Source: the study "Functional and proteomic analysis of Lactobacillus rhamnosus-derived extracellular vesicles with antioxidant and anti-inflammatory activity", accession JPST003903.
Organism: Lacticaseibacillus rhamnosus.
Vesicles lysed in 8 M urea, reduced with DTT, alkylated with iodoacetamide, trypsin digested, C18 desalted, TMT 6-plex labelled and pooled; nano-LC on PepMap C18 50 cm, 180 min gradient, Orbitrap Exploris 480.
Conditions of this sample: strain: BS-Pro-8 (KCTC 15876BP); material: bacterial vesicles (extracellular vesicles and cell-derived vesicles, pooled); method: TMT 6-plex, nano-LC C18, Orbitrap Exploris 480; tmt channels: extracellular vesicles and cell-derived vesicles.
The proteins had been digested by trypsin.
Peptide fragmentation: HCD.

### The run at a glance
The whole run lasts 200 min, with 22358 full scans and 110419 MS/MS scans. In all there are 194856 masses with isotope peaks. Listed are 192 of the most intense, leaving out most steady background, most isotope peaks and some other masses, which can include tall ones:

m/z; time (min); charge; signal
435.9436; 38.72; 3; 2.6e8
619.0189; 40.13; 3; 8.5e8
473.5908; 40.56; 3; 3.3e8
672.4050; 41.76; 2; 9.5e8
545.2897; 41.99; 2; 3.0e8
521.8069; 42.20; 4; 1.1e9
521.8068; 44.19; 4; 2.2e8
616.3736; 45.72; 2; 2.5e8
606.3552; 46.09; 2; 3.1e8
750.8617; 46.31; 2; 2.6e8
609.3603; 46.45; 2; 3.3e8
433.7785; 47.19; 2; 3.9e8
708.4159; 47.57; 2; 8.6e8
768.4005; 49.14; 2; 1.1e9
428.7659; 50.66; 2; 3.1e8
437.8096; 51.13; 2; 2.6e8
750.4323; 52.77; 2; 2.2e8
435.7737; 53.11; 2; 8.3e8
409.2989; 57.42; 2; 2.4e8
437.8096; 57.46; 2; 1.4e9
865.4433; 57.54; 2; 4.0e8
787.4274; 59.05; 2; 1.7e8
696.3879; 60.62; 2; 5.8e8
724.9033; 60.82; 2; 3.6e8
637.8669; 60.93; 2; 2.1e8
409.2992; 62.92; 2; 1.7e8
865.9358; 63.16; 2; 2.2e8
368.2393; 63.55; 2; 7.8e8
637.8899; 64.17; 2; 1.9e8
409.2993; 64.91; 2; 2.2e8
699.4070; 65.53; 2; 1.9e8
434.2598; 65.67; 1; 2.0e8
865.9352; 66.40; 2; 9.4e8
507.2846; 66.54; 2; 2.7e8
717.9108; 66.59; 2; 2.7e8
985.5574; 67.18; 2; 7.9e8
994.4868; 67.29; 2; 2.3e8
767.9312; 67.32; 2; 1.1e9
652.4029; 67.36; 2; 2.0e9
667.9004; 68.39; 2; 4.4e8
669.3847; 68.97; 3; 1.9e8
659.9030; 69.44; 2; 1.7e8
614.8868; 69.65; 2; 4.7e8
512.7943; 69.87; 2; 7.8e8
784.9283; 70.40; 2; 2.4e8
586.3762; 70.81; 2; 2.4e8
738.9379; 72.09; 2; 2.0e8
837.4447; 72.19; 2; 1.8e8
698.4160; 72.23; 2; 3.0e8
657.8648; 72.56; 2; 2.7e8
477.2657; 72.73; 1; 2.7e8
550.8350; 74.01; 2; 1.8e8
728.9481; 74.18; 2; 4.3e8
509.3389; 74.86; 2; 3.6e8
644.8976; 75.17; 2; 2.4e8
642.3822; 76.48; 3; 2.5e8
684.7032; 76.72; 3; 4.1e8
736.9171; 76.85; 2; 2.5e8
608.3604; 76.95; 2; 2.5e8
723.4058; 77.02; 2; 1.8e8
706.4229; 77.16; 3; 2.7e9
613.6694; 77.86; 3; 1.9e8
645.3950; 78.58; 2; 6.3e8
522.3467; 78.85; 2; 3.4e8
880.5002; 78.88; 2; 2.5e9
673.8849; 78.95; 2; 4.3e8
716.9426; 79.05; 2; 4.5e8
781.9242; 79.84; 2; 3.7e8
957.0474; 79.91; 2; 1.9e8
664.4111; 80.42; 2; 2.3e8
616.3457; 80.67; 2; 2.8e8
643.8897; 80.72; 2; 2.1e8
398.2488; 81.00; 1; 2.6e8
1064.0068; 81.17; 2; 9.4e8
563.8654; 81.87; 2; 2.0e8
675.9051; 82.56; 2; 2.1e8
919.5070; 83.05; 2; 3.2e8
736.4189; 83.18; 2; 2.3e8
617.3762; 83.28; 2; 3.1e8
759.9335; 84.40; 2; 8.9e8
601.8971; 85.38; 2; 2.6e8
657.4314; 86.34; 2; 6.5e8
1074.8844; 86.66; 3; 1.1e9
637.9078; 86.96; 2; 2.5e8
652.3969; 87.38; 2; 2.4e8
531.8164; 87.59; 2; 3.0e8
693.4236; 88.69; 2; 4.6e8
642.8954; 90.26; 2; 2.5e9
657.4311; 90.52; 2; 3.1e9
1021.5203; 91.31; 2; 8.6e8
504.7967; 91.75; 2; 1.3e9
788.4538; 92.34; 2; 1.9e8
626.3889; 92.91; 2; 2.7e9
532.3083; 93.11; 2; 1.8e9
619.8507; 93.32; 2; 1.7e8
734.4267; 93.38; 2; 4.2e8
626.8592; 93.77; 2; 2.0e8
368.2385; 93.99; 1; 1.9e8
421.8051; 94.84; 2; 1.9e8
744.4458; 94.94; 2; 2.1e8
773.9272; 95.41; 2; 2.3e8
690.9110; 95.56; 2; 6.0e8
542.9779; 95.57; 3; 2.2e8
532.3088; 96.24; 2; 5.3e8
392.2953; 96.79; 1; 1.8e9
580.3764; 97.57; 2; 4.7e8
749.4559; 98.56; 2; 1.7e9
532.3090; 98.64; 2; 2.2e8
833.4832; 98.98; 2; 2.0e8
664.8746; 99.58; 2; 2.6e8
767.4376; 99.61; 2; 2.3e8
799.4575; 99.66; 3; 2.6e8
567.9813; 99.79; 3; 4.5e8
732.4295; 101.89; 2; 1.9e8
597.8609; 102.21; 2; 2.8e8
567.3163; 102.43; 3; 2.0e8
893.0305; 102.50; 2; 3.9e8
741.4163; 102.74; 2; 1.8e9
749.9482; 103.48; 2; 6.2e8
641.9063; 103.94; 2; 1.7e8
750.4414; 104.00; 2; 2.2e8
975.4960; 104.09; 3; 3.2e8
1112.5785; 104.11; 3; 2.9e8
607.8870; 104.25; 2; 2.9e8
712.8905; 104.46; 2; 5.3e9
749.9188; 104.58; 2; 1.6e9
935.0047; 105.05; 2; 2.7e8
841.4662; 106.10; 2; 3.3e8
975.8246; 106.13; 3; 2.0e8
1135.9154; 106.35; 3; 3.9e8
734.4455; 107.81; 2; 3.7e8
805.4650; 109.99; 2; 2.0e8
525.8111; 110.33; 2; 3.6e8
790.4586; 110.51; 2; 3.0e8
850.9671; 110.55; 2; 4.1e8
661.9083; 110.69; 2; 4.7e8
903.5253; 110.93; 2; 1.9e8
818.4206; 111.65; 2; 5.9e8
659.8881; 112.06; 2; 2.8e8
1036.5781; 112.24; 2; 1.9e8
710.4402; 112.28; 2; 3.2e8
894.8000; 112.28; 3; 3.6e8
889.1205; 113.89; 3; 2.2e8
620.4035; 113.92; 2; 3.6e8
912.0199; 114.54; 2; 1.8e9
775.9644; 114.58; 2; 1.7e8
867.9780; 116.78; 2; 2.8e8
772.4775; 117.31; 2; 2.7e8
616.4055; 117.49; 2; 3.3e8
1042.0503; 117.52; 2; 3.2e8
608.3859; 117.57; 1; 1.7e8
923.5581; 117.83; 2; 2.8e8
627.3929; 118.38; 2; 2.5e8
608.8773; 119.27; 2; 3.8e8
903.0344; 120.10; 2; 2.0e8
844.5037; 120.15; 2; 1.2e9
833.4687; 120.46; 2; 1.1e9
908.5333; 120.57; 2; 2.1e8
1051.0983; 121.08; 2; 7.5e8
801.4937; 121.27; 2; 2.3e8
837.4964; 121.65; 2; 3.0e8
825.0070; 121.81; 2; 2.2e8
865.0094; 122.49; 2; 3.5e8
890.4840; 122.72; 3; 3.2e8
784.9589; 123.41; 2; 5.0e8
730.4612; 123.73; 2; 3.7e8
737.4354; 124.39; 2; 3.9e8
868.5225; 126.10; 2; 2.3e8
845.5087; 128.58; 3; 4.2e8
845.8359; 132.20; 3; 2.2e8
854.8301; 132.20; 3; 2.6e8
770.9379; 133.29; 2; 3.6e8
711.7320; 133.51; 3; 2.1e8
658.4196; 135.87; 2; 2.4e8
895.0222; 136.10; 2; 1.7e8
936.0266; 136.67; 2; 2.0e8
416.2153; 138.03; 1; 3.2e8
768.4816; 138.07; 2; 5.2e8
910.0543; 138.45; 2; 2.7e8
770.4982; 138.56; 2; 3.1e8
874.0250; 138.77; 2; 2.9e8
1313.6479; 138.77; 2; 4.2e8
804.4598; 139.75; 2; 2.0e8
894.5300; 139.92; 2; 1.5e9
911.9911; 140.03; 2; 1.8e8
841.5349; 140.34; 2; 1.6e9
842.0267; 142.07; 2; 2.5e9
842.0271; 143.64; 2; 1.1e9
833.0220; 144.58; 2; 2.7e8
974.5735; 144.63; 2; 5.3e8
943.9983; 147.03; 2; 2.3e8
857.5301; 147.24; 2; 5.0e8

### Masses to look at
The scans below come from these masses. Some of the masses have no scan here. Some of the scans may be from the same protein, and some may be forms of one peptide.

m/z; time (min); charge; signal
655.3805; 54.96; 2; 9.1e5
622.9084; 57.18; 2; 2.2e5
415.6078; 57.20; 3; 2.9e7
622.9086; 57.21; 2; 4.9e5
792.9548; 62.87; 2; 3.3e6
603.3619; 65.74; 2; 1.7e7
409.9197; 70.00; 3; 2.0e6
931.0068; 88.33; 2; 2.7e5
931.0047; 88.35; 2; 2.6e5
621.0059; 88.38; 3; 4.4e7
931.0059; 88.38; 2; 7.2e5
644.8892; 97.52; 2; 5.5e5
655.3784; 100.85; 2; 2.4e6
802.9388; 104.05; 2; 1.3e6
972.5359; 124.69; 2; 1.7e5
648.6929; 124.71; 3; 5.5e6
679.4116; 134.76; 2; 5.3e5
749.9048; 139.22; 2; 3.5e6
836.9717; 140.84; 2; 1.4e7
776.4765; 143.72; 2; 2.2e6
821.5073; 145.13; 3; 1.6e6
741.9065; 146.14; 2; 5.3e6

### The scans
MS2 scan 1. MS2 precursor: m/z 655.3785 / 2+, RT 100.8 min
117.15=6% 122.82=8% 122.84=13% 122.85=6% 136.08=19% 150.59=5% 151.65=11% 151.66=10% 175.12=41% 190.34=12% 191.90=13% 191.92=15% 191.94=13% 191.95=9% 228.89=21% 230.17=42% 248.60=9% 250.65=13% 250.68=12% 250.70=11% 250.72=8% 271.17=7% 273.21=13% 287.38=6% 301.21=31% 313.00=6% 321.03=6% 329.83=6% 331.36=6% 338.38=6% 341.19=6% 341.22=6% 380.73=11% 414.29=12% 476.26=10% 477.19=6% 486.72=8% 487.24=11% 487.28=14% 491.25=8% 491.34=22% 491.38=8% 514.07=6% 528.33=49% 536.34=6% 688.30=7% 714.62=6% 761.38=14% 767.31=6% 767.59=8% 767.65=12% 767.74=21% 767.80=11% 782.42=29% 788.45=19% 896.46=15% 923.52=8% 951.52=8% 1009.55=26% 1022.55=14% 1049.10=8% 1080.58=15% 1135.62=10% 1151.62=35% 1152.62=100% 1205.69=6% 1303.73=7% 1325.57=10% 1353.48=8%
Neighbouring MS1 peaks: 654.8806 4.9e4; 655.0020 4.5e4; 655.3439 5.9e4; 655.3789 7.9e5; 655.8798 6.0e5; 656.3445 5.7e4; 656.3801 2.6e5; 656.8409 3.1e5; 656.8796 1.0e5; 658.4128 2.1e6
Candidate peptides:
* (tmt)-ALNPYYALR: 0.99
From: Probable potassium transport system protein Kup (kup, A0A0M2FYX8)
Peaks accounted for: immonium Y at 136.08, y1 at 175.12, whole tag at 230.17, y2-17 at 271.17, a1 at 273.21, b1 at 301.21, b2 at 414.29, b3 at 528.33, y6 at 782.42, b5 at 788.45, y7 at 896.46, a6 at 923.52, b6 at 951.52, y8 at 1009.55, b7 at 1022.55, b8 at 1135.62

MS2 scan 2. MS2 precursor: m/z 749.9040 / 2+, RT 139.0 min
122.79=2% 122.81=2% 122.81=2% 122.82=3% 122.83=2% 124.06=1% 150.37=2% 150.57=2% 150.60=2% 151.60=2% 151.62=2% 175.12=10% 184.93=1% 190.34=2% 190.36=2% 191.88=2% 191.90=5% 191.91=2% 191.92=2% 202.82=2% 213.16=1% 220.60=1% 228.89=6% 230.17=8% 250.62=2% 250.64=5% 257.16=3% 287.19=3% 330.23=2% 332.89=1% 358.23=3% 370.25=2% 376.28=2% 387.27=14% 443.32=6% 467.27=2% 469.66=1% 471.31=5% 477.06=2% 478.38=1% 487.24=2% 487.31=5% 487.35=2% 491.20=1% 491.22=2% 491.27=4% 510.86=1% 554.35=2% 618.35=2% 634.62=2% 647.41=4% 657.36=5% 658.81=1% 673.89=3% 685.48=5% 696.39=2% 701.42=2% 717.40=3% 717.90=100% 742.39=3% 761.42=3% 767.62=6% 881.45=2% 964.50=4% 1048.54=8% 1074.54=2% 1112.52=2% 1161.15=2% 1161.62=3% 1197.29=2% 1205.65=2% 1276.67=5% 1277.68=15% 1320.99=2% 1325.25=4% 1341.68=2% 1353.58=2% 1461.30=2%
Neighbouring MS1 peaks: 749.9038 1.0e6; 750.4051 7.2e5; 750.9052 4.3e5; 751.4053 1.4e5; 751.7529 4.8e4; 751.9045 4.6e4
Candidate peptides:
* (tmt)-GAIM(ox)FMTDLVR: 0.99
From: Hypoxanthine phosphoribosyltransferase (hpt, A0A0E3CN16)
Peaks accounted for: y1 at 175.12, whole tag at 230.17, y2-17 at 257.16, b1 at 287.19, a2 at 330.23, b2 at 358.23, y3-17 at 370.25, y3 at 387.27, a3 at 443.32, b3 at 471.31, b4-64 at 554.35, b4 at 618.35, b5-64 at 701.42, p-64^2 at 717.90, y7 at 881.45, y8-64 at 964.50, b8-64 at 1048.54, b9-64 at 1161.62

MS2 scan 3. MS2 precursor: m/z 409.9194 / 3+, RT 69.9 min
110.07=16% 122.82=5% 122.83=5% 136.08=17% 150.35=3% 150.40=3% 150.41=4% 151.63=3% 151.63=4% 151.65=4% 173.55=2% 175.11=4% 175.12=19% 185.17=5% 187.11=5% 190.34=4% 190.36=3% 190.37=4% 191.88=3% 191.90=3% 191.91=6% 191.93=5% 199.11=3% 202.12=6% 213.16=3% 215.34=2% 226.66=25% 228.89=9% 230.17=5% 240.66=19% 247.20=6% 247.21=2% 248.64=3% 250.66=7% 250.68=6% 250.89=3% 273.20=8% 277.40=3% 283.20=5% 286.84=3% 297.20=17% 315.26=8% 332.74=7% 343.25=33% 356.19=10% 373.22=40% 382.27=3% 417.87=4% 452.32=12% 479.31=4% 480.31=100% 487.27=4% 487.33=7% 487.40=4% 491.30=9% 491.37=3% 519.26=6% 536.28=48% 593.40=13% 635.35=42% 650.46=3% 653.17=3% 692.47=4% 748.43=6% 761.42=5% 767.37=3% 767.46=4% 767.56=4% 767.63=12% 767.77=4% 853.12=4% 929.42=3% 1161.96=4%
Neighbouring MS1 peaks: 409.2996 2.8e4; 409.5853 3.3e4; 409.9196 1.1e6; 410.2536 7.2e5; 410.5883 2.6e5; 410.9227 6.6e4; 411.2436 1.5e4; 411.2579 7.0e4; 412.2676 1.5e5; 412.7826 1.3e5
Candidate peptides:
* (tmt)-LHIVYPTR: 0.99
From: Probable potassium transport system protein Kup (kup, A0A0M2FYX8)
Peaks accounted for: immonium H at 110.07, immonium Y at 136.08, y1 at 175.12, internal IV-28 at 185.17, y3^2 at 187.11, internal PT at 199.11, internal IV at 213.16, whole tag at 230.17, b2^2 at 240.66, b3^2 at 297.20, a1 at 315.26, b1 at 343.25, y3-17 at 356.19, y3 at 373.22, a2 at 452.32, b2 at 480.31, y4-17 at 519.26, y4 at 536.28, b3 at 593.40, y5 at 635.35, b4 at 692.47, y6 at 748.43

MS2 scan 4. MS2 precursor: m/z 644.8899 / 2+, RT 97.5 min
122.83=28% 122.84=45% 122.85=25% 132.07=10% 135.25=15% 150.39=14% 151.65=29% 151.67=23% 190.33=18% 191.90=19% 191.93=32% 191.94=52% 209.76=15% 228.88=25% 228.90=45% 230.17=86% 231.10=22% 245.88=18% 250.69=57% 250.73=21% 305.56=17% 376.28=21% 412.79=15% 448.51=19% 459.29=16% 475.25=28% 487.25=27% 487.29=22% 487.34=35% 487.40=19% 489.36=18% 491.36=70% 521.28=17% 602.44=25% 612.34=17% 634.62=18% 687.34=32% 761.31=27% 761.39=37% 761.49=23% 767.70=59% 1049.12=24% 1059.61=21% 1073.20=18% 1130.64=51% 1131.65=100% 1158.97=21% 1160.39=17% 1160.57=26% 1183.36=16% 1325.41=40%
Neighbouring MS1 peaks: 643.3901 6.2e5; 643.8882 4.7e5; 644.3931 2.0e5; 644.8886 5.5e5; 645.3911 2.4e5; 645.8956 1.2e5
Candidate peptides:
* (tmt)-MNPDILK(tmt): 0.30
From: Hypoxanthine phosphoribosyltransferase (hpt, A0A0E3CN16), if the peptide is right
Peaks accounted for: whole tag at 230.17, y1 at 376.28, b2 at 475.25, y2 at 489.36, y3 at 602.44, b4 at 687.34

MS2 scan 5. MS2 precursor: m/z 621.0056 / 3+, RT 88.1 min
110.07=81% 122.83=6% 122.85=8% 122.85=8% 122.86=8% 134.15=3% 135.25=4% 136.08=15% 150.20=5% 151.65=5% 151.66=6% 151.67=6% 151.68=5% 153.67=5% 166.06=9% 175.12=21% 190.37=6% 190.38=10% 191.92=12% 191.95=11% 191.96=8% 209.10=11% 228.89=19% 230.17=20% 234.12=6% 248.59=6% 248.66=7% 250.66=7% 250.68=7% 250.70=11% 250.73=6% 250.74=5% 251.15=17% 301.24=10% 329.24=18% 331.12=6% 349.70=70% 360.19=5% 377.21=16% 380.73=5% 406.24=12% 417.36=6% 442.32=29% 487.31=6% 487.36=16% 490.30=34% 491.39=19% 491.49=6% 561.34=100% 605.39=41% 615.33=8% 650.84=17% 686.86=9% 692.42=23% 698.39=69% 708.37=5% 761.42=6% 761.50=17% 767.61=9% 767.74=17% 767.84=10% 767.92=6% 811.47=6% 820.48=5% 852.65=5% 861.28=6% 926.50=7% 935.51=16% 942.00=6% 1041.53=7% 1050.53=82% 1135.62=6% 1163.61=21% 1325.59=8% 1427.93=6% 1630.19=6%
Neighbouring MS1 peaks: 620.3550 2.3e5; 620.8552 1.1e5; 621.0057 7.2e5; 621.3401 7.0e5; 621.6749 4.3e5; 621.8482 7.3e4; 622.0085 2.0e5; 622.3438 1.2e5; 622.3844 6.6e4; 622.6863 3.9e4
Candidate peptides:
* (tmt)-VLYSQDDIHAITTR: 0.99
From: Hypoxanthine phosphoribosyltransferase (hpt, A0A0E3CN16)
Peaks accounted for: immonium H at 110.07, immonium Y at 136.08, y1 at 175.12, internal HA at 209.10, whole tag at 230.17, internal IH at 251.15, a1 at 301.24, b1 at 329.24, internal SQD at 331.12, y6^2 at 349.70, y3-17 at 360.19, y3 at 377.21, y7^2 at 406.24, b2 at 442.32, y4 at 490.30, y5 at 561.34, b3 at 605.39, p-17^3 at 615.33, b9^2 at 650.84, b4 at 692.42, y6 at 698.39, y7 at 811.47, b5 at 820.48, y8 at 926.50, b6 at 935.51, y9 at 1041.53, b7 at 1050.53, a8 at 1135.62, b8 at 1163.61

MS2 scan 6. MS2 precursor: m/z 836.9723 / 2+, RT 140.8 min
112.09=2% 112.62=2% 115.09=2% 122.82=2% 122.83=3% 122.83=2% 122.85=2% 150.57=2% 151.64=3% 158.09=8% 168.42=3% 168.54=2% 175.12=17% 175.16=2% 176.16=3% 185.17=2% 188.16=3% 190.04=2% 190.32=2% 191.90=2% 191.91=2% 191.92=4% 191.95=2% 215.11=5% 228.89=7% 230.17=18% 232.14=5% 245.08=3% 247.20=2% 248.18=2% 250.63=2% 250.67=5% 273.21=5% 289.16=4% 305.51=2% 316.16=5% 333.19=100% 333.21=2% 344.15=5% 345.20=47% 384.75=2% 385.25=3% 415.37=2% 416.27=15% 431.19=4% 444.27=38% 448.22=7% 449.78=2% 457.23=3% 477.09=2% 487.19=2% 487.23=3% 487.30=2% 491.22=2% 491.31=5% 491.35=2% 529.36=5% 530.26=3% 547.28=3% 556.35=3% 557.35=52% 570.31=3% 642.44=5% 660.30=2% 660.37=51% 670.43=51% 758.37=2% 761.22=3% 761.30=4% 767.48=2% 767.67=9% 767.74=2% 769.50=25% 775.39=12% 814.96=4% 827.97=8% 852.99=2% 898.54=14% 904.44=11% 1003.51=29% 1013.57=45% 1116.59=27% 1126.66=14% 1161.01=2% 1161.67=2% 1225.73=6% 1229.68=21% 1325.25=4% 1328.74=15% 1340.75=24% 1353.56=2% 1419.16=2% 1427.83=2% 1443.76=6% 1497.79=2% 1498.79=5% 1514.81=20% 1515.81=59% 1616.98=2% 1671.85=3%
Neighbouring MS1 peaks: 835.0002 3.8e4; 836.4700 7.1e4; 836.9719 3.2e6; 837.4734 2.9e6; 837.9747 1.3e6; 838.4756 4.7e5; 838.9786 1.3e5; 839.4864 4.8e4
Candidate peptides:
* (tmt)-DVLIVEDIVDTGR: 0.99
From: Hypoxanthine phosphoribosyltransferase (hpt, A0A0E3CN16)
Peaks accounted for: immonium R-17 at 112.09, y1-17 at 158.09, y1 at 175.12, y2-17 at 215.11, whole tag at 230.17, y2 at 232.14, internal ED at 245.08, y3-17 at 316.16, y3 at 333.19, internal VED at 344.15, b1 at 345.20, a2 at 416.27, y4-17 at 431.19, b2 at 444.27, y4 at 448.22, internal IVED at 457.23, a3 at 529.36, y5-17 at 530.26, y5 at 547.28, b3 at 557.35, a4 at 642.44, y6 at 660.37, b4 at 670.43, y7-17 at 758.37, b5 at 769.50, y7 at 775.39, p-18^2 at 827.97, b6 at 898.54, y8 at 904.44, y9 at 1003.51, b7 at 1013.57, y10 at 1116.59, b8 at 1126.66, b9 at 1225.73, y11 at 1229.68, y12 at 1328.74, b10 at 1340.75

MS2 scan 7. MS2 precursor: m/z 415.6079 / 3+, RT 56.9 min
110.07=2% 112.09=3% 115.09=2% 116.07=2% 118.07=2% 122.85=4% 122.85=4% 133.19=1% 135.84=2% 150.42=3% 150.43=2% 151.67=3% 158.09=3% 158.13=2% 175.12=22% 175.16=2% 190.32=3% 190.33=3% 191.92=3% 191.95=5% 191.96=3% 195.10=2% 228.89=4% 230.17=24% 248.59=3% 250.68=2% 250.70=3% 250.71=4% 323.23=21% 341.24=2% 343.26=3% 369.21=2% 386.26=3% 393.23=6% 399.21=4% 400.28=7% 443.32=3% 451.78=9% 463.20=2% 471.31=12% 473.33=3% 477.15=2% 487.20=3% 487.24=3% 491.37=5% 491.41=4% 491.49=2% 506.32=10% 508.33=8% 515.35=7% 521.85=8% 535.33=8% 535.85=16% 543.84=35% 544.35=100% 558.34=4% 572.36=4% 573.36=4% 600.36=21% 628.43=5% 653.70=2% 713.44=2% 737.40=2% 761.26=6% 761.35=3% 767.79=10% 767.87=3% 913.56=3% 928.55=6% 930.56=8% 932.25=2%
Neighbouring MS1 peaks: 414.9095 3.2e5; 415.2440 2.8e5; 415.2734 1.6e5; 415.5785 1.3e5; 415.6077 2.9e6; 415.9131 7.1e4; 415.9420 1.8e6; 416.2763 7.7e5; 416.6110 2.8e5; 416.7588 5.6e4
Candidate peptides:
* (tmt)-LGAELK(tmt)R: 0.99
From: Hypoxanthine phosphoribosyltransferase (hpt, A0A0E3CN16)
Peaks accounted for: immonium R-17 at 112.09, y1-17 at 158.09, y1 at 175.12, whole tag at 230.17, y3^2 at 323.23, b1 at 343.26, b2 at 400.28, a3 at 443.32, y6^2 at 451.78, b3 at 471.31, y2-17 at 515.35, a4 at 572.36, b4 at 600.36, y3-17 at 628.43, b5 at 713.44

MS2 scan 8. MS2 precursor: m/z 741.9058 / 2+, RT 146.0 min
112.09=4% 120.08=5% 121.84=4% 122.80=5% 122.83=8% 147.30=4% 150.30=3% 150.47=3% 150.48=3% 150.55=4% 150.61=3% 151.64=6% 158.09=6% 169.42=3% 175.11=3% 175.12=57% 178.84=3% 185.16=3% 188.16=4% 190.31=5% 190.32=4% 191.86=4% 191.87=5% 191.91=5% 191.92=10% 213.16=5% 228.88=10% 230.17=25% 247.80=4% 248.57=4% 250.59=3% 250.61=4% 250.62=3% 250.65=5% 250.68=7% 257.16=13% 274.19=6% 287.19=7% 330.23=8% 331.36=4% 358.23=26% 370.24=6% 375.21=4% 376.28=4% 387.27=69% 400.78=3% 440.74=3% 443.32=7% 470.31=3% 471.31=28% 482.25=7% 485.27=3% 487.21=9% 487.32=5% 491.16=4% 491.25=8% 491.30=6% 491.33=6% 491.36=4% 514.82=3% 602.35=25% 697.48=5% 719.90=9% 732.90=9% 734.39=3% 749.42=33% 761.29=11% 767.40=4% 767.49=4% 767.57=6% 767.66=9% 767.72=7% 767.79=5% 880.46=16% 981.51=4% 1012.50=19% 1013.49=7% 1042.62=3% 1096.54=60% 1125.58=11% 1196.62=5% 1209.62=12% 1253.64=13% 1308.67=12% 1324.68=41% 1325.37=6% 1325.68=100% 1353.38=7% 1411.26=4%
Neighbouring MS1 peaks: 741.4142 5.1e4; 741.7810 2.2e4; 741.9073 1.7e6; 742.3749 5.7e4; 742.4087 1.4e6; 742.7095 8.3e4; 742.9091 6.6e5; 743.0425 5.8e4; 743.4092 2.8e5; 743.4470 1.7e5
Compared with scan 2, this peptide measures about 16.00 Da lighter. Shared peaks include that scan's b1, b2, b3, y1 and y3. Moved by the same mass: scan 2's b4 to 602.35.
Candidate peptides:
* (tmt)-GAIMFMTDLVR: 0.99
From: Hypoxanthine phosphoribosyltransferase (hpt, A0A0E3CN16)
Peaks accounted for: immonium R-17 at 112.09, immonium F at 120.08, y1-17 at 158.09, y1 at 175.12, internal LV-28 at 185.16, internal LV at 213.16, whole tag at 230.17, y2-17 at 257.16, y2 at 274.19, b1 at 287.19, a2 at 330.23, b2 at 358.23, y3-17 at 370.24, y3 at 387.27, a3 at 443.32, b3 at 471.31, y4-17 at 485.27, b4 at 602.35, p-18^2 at 732.90, y6 at 734.39, b5 at 749.42, b6 at 880.46, b7 at 981.51, y8 at 1012.50, b8 at 1096.54, y9 at 1125.58, y10 at 1196.62, b9 at 1209.62

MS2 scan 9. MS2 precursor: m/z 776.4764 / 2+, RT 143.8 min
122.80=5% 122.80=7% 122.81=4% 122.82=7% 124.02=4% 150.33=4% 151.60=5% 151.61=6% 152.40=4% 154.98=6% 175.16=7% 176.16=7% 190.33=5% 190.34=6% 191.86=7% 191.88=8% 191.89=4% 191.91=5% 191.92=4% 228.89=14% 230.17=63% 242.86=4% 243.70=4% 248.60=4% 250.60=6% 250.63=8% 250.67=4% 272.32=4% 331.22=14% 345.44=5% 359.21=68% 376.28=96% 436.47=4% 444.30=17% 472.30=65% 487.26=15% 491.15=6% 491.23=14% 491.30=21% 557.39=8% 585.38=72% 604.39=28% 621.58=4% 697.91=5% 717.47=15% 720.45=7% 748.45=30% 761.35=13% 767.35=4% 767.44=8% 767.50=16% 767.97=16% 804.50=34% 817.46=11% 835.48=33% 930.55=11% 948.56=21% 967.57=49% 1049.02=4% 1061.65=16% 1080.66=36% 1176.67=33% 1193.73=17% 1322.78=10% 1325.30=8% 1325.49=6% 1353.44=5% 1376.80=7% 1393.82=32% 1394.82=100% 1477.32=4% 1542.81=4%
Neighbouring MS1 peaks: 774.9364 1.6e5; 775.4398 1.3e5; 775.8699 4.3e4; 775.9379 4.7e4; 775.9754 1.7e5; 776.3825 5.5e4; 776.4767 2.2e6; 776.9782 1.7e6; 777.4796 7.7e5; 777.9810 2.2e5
Candidate peptides:
* (tmt)-EILYSILDK(tmt): 0.99
From: Probable potassium transport system protein Kup (kup, A0A0M2FYX8)
Peaks accounted for: whole tag at 230.17, a1 at 331.22, b1 at 359.21, y1 at 376.28, a2 at 444.30, b2 at 472.30, y2 at 491.30, a3 at 557.39, b3 at 585.38, y3 at 604.39, y4 at 717.47, a4 at 720.45, b4 at 748.45, y5 at 804.50, b5-18 at 817.46, b5 at 835.48, b6-18 at 930.55, b6 at 948.56, y6 at 967.57, b7 at 1061.65, y7 at 1080.66, b8 at 1176.67, y8 at 1193.73

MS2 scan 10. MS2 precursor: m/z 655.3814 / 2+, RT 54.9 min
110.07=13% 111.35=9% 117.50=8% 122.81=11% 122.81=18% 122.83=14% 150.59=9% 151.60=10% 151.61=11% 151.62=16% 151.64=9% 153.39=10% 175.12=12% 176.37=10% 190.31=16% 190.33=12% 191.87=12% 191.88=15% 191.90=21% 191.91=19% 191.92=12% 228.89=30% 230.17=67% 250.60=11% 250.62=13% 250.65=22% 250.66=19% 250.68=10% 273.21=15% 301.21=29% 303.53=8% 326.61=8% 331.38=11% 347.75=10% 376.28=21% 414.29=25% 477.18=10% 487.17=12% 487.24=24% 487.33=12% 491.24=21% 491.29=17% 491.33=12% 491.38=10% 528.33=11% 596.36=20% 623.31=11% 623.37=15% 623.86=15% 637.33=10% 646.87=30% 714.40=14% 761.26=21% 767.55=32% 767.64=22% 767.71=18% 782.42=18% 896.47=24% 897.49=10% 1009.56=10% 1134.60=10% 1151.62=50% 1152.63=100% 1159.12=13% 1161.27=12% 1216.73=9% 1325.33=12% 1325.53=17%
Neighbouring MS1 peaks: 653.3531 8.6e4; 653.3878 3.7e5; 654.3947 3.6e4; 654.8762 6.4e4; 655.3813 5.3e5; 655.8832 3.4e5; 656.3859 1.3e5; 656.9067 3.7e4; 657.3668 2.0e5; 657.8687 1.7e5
Same precursor as scan 1, but 46 min earlier. The peaks in common include scan 1's b1, b2, b3, y1, y6, y7 and y8.
Candidate peptides:
* (tmt)-ALNPYYALR: 0.90
From: Probable potassium transport system protein Kup (kup, A0A0M2FYX8)
Peaks accounted for: y1 at 175.12, whole tag at 230.17, a1 at 273.21, b1 at 301.21, b2 at 414.29, b3 at 528.33, p-17^2 at 646.87, y6 at 782.42, y7 at 896.47, y8 at 1009.56

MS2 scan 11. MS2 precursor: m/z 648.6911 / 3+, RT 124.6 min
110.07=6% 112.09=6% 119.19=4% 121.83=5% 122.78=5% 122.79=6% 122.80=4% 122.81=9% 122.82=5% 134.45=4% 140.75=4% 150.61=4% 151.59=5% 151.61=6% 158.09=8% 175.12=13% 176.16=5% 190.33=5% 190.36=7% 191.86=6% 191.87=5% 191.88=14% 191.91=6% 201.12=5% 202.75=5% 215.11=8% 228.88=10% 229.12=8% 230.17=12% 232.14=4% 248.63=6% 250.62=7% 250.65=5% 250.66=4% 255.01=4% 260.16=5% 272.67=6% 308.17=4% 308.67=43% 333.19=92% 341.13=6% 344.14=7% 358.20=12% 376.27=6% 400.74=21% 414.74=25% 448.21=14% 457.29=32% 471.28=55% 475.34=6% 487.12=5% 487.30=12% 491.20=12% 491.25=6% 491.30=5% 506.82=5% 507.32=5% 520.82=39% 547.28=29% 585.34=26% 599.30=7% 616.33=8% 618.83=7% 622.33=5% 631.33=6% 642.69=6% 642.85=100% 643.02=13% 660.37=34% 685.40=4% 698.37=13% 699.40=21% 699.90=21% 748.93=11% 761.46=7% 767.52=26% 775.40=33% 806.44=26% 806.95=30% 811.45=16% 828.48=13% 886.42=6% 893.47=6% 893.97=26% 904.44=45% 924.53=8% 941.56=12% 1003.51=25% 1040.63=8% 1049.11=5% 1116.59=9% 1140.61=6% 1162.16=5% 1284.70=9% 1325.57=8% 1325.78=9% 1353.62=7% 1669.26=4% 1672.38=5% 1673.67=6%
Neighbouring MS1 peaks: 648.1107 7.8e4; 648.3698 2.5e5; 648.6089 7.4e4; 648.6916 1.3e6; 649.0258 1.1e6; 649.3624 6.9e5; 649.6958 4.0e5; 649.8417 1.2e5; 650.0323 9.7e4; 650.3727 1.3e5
Compared with scan 6, this peptide measures about 271.12 Da heavier. The peaks in common include scan 6's y3, y4, y5, y6, y7, y8, y9 and y10. Moved by the same mass: that scan's b1 to 616.33 (b3 here), b3 to 828.48 (b5 here), b4 to 941.56 (b6 here), b5 to 1040.63 (b7 here), b7 to 1284.70 (b9 here).
Candidate peptides:
* (tmt)-DRDVLIVEDIVDTGR: 0.99
From: Hypoxanthine phosphoribosyltransferase (hpt, A0A0E3CN16)
Peaks accounted for: immonium R-17 at 112.09, y1-17 at 158.09, y1 at 175.12, internal VE-28 at 201.12, y2-17 at 215.11, internal VE at 229.12, whole tag at 230.17, y2 at 232.14, b3^2 at 308.67, y3 at 333.19, internal VED at 344.14, b4^2 at 358.20, b5^2 at 414.74, y4 at 448.21, b6^2 at 471.28, b7^2 at 520.82, y5 at 547.28, b8^2 at 585.34, b3-17 at 599.30, b3 at 616.33, p-18^3 at 642.69, b9^2 at 642.85, p-17^3 at 643.02, y6 at 660.37, b4-17 at 698.37, b10^2 at 699.40, b10^2 isotope at 699.90, b11^2 at 748.93, y7 at 775.40, b12^2 at 806.44, b12^2 isotope at 806.95, b5-17 at 811.45, b5 at 828.48, y8 at 904.44, b6-17 at 924.53, b6 at 941.56, y9 at 1003.51, b7 at 1040.63, y10 at 1116.59, b9 at 1284.70

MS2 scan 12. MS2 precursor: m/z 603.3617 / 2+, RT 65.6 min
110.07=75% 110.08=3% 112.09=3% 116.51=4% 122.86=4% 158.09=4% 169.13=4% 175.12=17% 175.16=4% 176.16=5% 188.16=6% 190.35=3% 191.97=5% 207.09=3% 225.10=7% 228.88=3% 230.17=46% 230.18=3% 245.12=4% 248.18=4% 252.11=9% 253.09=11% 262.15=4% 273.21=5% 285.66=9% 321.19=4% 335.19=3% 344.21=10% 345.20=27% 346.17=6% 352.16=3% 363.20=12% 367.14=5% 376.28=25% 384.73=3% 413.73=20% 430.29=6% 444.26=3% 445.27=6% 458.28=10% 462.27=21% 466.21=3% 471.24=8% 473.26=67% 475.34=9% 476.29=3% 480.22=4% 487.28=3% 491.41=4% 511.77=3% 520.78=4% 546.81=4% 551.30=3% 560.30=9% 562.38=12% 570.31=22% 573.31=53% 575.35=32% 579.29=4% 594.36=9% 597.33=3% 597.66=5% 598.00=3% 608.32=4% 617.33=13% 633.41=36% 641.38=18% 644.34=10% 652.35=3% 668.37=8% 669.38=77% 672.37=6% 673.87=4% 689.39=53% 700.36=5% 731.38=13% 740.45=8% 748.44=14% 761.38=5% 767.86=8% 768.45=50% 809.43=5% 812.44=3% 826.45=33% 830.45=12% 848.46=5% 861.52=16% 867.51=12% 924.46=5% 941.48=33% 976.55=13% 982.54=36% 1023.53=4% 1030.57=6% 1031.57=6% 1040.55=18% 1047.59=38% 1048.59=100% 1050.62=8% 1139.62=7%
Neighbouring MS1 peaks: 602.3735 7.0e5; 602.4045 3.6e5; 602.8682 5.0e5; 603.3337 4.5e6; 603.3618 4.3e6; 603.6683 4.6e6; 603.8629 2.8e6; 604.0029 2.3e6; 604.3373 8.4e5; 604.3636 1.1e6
Candidate peptides:
* (tmt)-DLDASVK(tmt): 0.99
From: Hypoxanthine phosphoribosyltransferase (hpt, A0A0E3CN16)
Peaks accounted for: whole tag at 230.17, b1 at 345.20, y1 at 376.28, a2 at 430.29, b2 at 458.28, y2 at 475.34, y3 at 562.38, b3 at 573.31, p-18^2 at 594.36, y4 at 633.41, b4 at 644.34, b5 at 731.38, y5 at 748.44, b6-18 at 812.44, b6 at 830.45, y6 at 861.52
Another precursor seems to contribute: (tmt)-NEPVVVDHNLVTSR (3+, m/z 603.33): y1 at 175.12, y2 at 262.15, y3 at 363.20, y4 at 462.27, b2 at 473.26, b3 at 570.31, y5 at 575.35, b4 at 669.38, y6 at 689.39, b5 at 768.45, y7 at 826.45, b6 at 867.51, y8 at 941.48, b7 at 982.54, y9 at 1040.55, y10 at 1139.62

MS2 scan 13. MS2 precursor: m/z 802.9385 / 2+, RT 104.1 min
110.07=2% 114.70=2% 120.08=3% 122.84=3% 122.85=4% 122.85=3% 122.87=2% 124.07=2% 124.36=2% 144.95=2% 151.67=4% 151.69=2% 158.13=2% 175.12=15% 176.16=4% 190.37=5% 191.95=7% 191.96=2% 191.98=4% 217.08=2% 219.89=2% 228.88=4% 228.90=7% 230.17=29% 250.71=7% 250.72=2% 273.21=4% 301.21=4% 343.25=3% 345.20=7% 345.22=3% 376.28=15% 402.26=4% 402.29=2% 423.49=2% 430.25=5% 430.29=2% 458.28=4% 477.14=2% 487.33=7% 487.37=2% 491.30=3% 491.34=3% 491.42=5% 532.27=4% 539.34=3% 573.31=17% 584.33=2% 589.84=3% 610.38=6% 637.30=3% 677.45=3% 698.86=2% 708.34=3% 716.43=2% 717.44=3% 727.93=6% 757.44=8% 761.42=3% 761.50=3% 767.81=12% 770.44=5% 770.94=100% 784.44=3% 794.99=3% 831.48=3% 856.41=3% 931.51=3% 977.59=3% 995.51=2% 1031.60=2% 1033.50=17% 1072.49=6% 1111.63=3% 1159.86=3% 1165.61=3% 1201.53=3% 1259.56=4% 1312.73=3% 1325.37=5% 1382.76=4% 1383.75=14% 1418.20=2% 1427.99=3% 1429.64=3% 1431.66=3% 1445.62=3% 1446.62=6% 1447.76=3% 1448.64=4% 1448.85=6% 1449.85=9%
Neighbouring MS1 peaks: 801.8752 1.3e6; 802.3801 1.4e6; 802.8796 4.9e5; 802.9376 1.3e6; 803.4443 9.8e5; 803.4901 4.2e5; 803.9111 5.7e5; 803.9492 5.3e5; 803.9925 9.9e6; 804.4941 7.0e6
Candidate peptides:
* (tmt)-AEM(ox)ASLFAYK(tmt): 0.70
From: Probable potassium transport system protein Kup (kup, A0A0M2FYX8), if the peptide is right
Peaks accounted for: immonium F at 120.08, whole tag at 230.17, a1 at 273.21, b1 at 301.21, y1 at 376.28, a2 at 402.26, b2 at 430.25, y2 at 539.34, b4-64 at 584.33, y3 at 610.38, y4 at 757.44, p-64^2 at 770.94, b6-64 at 784.44, b7-64 at 931.51, b7 at 995.51, y8-64 at 1111.63, b9-64 at 1165.61

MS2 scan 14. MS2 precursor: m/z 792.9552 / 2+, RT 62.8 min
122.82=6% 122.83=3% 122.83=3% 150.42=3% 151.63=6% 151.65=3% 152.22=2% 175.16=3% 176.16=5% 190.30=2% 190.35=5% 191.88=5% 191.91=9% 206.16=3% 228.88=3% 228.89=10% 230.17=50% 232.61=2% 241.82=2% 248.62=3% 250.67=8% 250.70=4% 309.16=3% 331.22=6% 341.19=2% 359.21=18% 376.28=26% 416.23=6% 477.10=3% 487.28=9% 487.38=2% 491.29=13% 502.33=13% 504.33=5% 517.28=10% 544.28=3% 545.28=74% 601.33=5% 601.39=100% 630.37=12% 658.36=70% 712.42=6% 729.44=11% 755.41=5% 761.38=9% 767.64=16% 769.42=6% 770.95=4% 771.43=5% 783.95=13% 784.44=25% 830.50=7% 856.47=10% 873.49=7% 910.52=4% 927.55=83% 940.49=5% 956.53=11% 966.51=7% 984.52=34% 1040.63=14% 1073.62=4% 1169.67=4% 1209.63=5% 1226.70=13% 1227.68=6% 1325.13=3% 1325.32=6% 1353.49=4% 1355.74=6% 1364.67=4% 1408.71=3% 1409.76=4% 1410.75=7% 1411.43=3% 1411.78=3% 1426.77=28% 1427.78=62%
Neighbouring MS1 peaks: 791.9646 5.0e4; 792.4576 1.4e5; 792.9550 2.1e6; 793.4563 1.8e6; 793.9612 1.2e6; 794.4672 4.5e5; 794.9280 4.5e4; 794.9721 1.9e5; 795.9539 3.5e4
Candidate peptides:
* (tmt)-EGELPTQPQK(tmt): 0.99
From: Probable potassium transport system protein Kup (kup, A0A0M2FYX8)
Peaks accounted for: whole tag at 230.17, a1 at 331.22, b1 at 359.21, y1 at 376.28, b2 at 416.23, y2 at 504.33, a3 at 517.28, b3 at 545.28, y3 at 601.39, a4 at 630.37, b4 at 658.36, y4-17 at 712.42, y4 at 729.44, b5 at 755.41, p-18^2 at 783.95, p-17^2 at 784.44, y5 at 830.50, b6 at 856.47, y6-17 at 910.52, y6 at 927.55, a7 at 956.53, b7-18 at 966.51, b7 at 984.52, y7 at 1040.63, y8 at 1169.67, b9 at 1209.63, y9 at 1226.70

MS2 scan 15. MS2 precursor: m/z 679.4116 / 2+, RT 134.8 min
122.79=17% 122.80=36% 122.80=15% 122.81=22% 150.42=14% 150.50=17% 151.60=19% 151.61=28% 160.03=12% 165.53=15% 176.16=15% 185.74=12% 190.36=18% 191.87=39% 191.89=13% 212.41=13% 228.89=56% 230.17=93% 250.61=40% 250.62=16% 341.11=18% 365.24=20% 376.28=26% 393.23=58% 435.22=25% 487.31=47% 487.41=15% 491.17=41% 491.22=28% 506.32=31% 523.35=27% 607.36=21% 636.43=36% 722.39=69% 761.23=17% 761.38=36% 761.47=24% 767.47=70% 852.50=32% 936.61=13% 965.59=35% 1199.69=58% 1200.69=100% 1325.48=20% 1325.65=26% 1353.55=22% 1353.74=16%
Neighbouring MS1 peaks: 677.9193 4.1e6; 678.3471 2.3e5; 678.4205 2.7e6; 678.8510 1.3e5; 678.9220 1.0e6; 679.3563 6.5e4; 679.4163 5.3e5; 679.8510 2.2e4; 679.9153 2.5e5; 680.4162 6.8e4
Candidate peptides:
* (tmt)-YLTDIFK(tmt): 0.99
From: Hypoxanthine phosphoribosyltransferase (hpt, A0A0E3CN16)
Peaks accounted for: whole tag at 230.17, a1 at 365.24, y1 at 376.28, b1 at 393.23, b2 at 506.32, y2 at 523.35, b3 at 607.36, y3 at 636.43, b4 at 722.39, y5 at 852.50, y6 at 965.59

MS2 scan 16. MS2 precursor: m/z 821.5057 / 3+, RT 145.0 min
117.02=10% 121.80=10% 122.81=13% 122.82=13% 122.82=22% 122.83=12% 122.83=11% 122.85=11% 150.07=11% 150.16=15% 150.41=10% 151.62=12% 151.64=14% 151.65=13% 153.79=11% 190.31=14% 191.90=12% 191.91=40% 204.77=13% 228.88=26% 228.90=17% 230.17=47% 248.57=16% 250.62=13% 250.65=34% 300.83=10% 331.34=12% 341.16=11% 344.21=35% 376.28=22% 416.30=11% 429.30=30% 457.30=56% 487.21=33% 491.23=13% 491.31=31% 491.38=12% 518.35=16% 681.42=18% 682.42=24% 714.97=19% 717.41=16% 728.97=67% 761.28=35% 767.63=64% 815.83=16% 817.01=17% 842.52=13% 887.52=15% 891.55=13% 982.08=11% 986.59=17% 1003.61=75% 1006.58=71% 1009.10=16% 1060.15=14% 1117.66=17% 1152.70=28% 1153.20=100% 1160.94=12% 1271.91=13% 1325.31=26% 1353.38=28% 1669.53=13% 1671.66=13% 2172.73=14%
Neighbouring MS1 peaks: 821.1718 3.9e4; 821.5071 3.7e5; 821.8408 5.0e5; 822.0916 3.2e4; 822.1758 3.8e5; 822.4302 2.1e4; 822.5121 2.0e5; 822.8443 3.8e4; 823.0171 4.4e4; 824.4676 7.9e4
Candidate peptides:
* (tmt)-NLPYIGVLK(tmt)PEVYAAK(tmt): 0.99
From: Hypoxanthine phosphoribosyltransferase (hpt, A0A0E3CN16)
Peaks accounted for: whole tag at 230.17, b1 at 344.21, y1 at 376.28, a2 at 429.30, b2 at 457.30, y3 at 518.35, y4 at 681.42, y8^2 at 682.42, b4 at 717.41, b9^2 at 728.97, p-17^3 at 815.83, y11^2 at 817.01, b6 at 887.52, b12^2 at 891.55, b7 at 986.59, y14^2 at 1003.61, y7 at 1006.58, y15^2 at 1060.15

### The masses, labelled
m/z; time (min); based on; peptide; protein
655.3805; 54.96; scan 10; (tmt)-ALNPYYALR; kup
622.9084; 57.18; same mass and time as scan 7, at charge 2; (tmt)-LGAELK(tmt)R; hpt
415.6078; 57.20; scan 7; (tmt)-LGAELK(tmt)R; hpt
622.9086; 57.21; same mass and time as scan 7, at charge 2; (tmt)-LGAELK(tmt)R; hpt
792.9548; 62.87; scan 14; (tmt)-EGELPTQPQK(tmt); kup
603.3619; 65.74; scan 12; (tmt)-DLDASVK(tmt); hpt
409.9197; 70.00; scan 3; (tmt)-LHIVYPTR; kup
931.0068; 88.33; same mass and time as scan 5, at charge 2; (tmt)-VLYSQDDIHAITTR; hpt
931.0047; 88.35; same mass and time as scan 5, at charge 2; (tmt)-VLYSQDDIHAITTR; hpt
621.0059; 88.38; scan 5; (tmt)-VLYSQDDIHAITTR; hpt
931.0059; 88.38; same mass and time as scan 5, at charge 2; (tmt)-VLYSQDDIHAITTR; hpt
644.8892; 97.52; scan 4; (tmt)-MNPDILK(tmt) (only a guess); hpt, if the peptide is right
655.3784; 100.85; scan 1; (tmt)-ALNPYYALR; kup
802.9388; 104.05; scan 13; (tmt)-AEM(ox)ASLFAYK(tmt) (uncertain); kup, if the peptide is right
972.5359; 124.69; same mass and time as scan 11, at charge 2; (tmt)-DRDVLIVEDIVDTGR; hpt
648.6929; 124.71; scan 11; (tmt)-DRDVLIVEDIVDTGR; hpt
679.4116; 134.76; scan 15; (tmt)-YLTDIFK(tmt); hpt
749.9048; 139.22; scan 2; (tmt)-GAIM(ox)FMTDLVR; hpt
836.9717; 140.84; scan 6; (tmt)-DVLIVEDIVDTGR; hpt
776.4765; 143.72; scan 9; (tmt)-EILYSILDK(tmt); kup
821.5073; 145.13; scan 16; (tmt)-NLPYIGVLK(tmt)PEVYAAK(tmt); hpt
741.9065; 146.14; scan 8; (tmt)-GAIMFMTDLVR; hpt

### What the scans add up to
- Scans 1, 3, 9, 10 and 14: 4 peptides of Probable potassium transport system protein Kup (kup, A0A0M2FYX8). These scans cover residues 206-214, 340-347, 511-519 and 582-591 of its 684 residues. Scan 13 may belong here too.
- Scans 2, 5, 6, 7, 8, 11, 12, 15 and 16: 8 peptides of Hypoxanthine phosphoribosyltransferase (hpt, A0A0E3CN16). These scans cover residues 8-28, 43-53, 84-105, 109-115 and 165-180 of its 181 residues. Scan 4 may belong here too.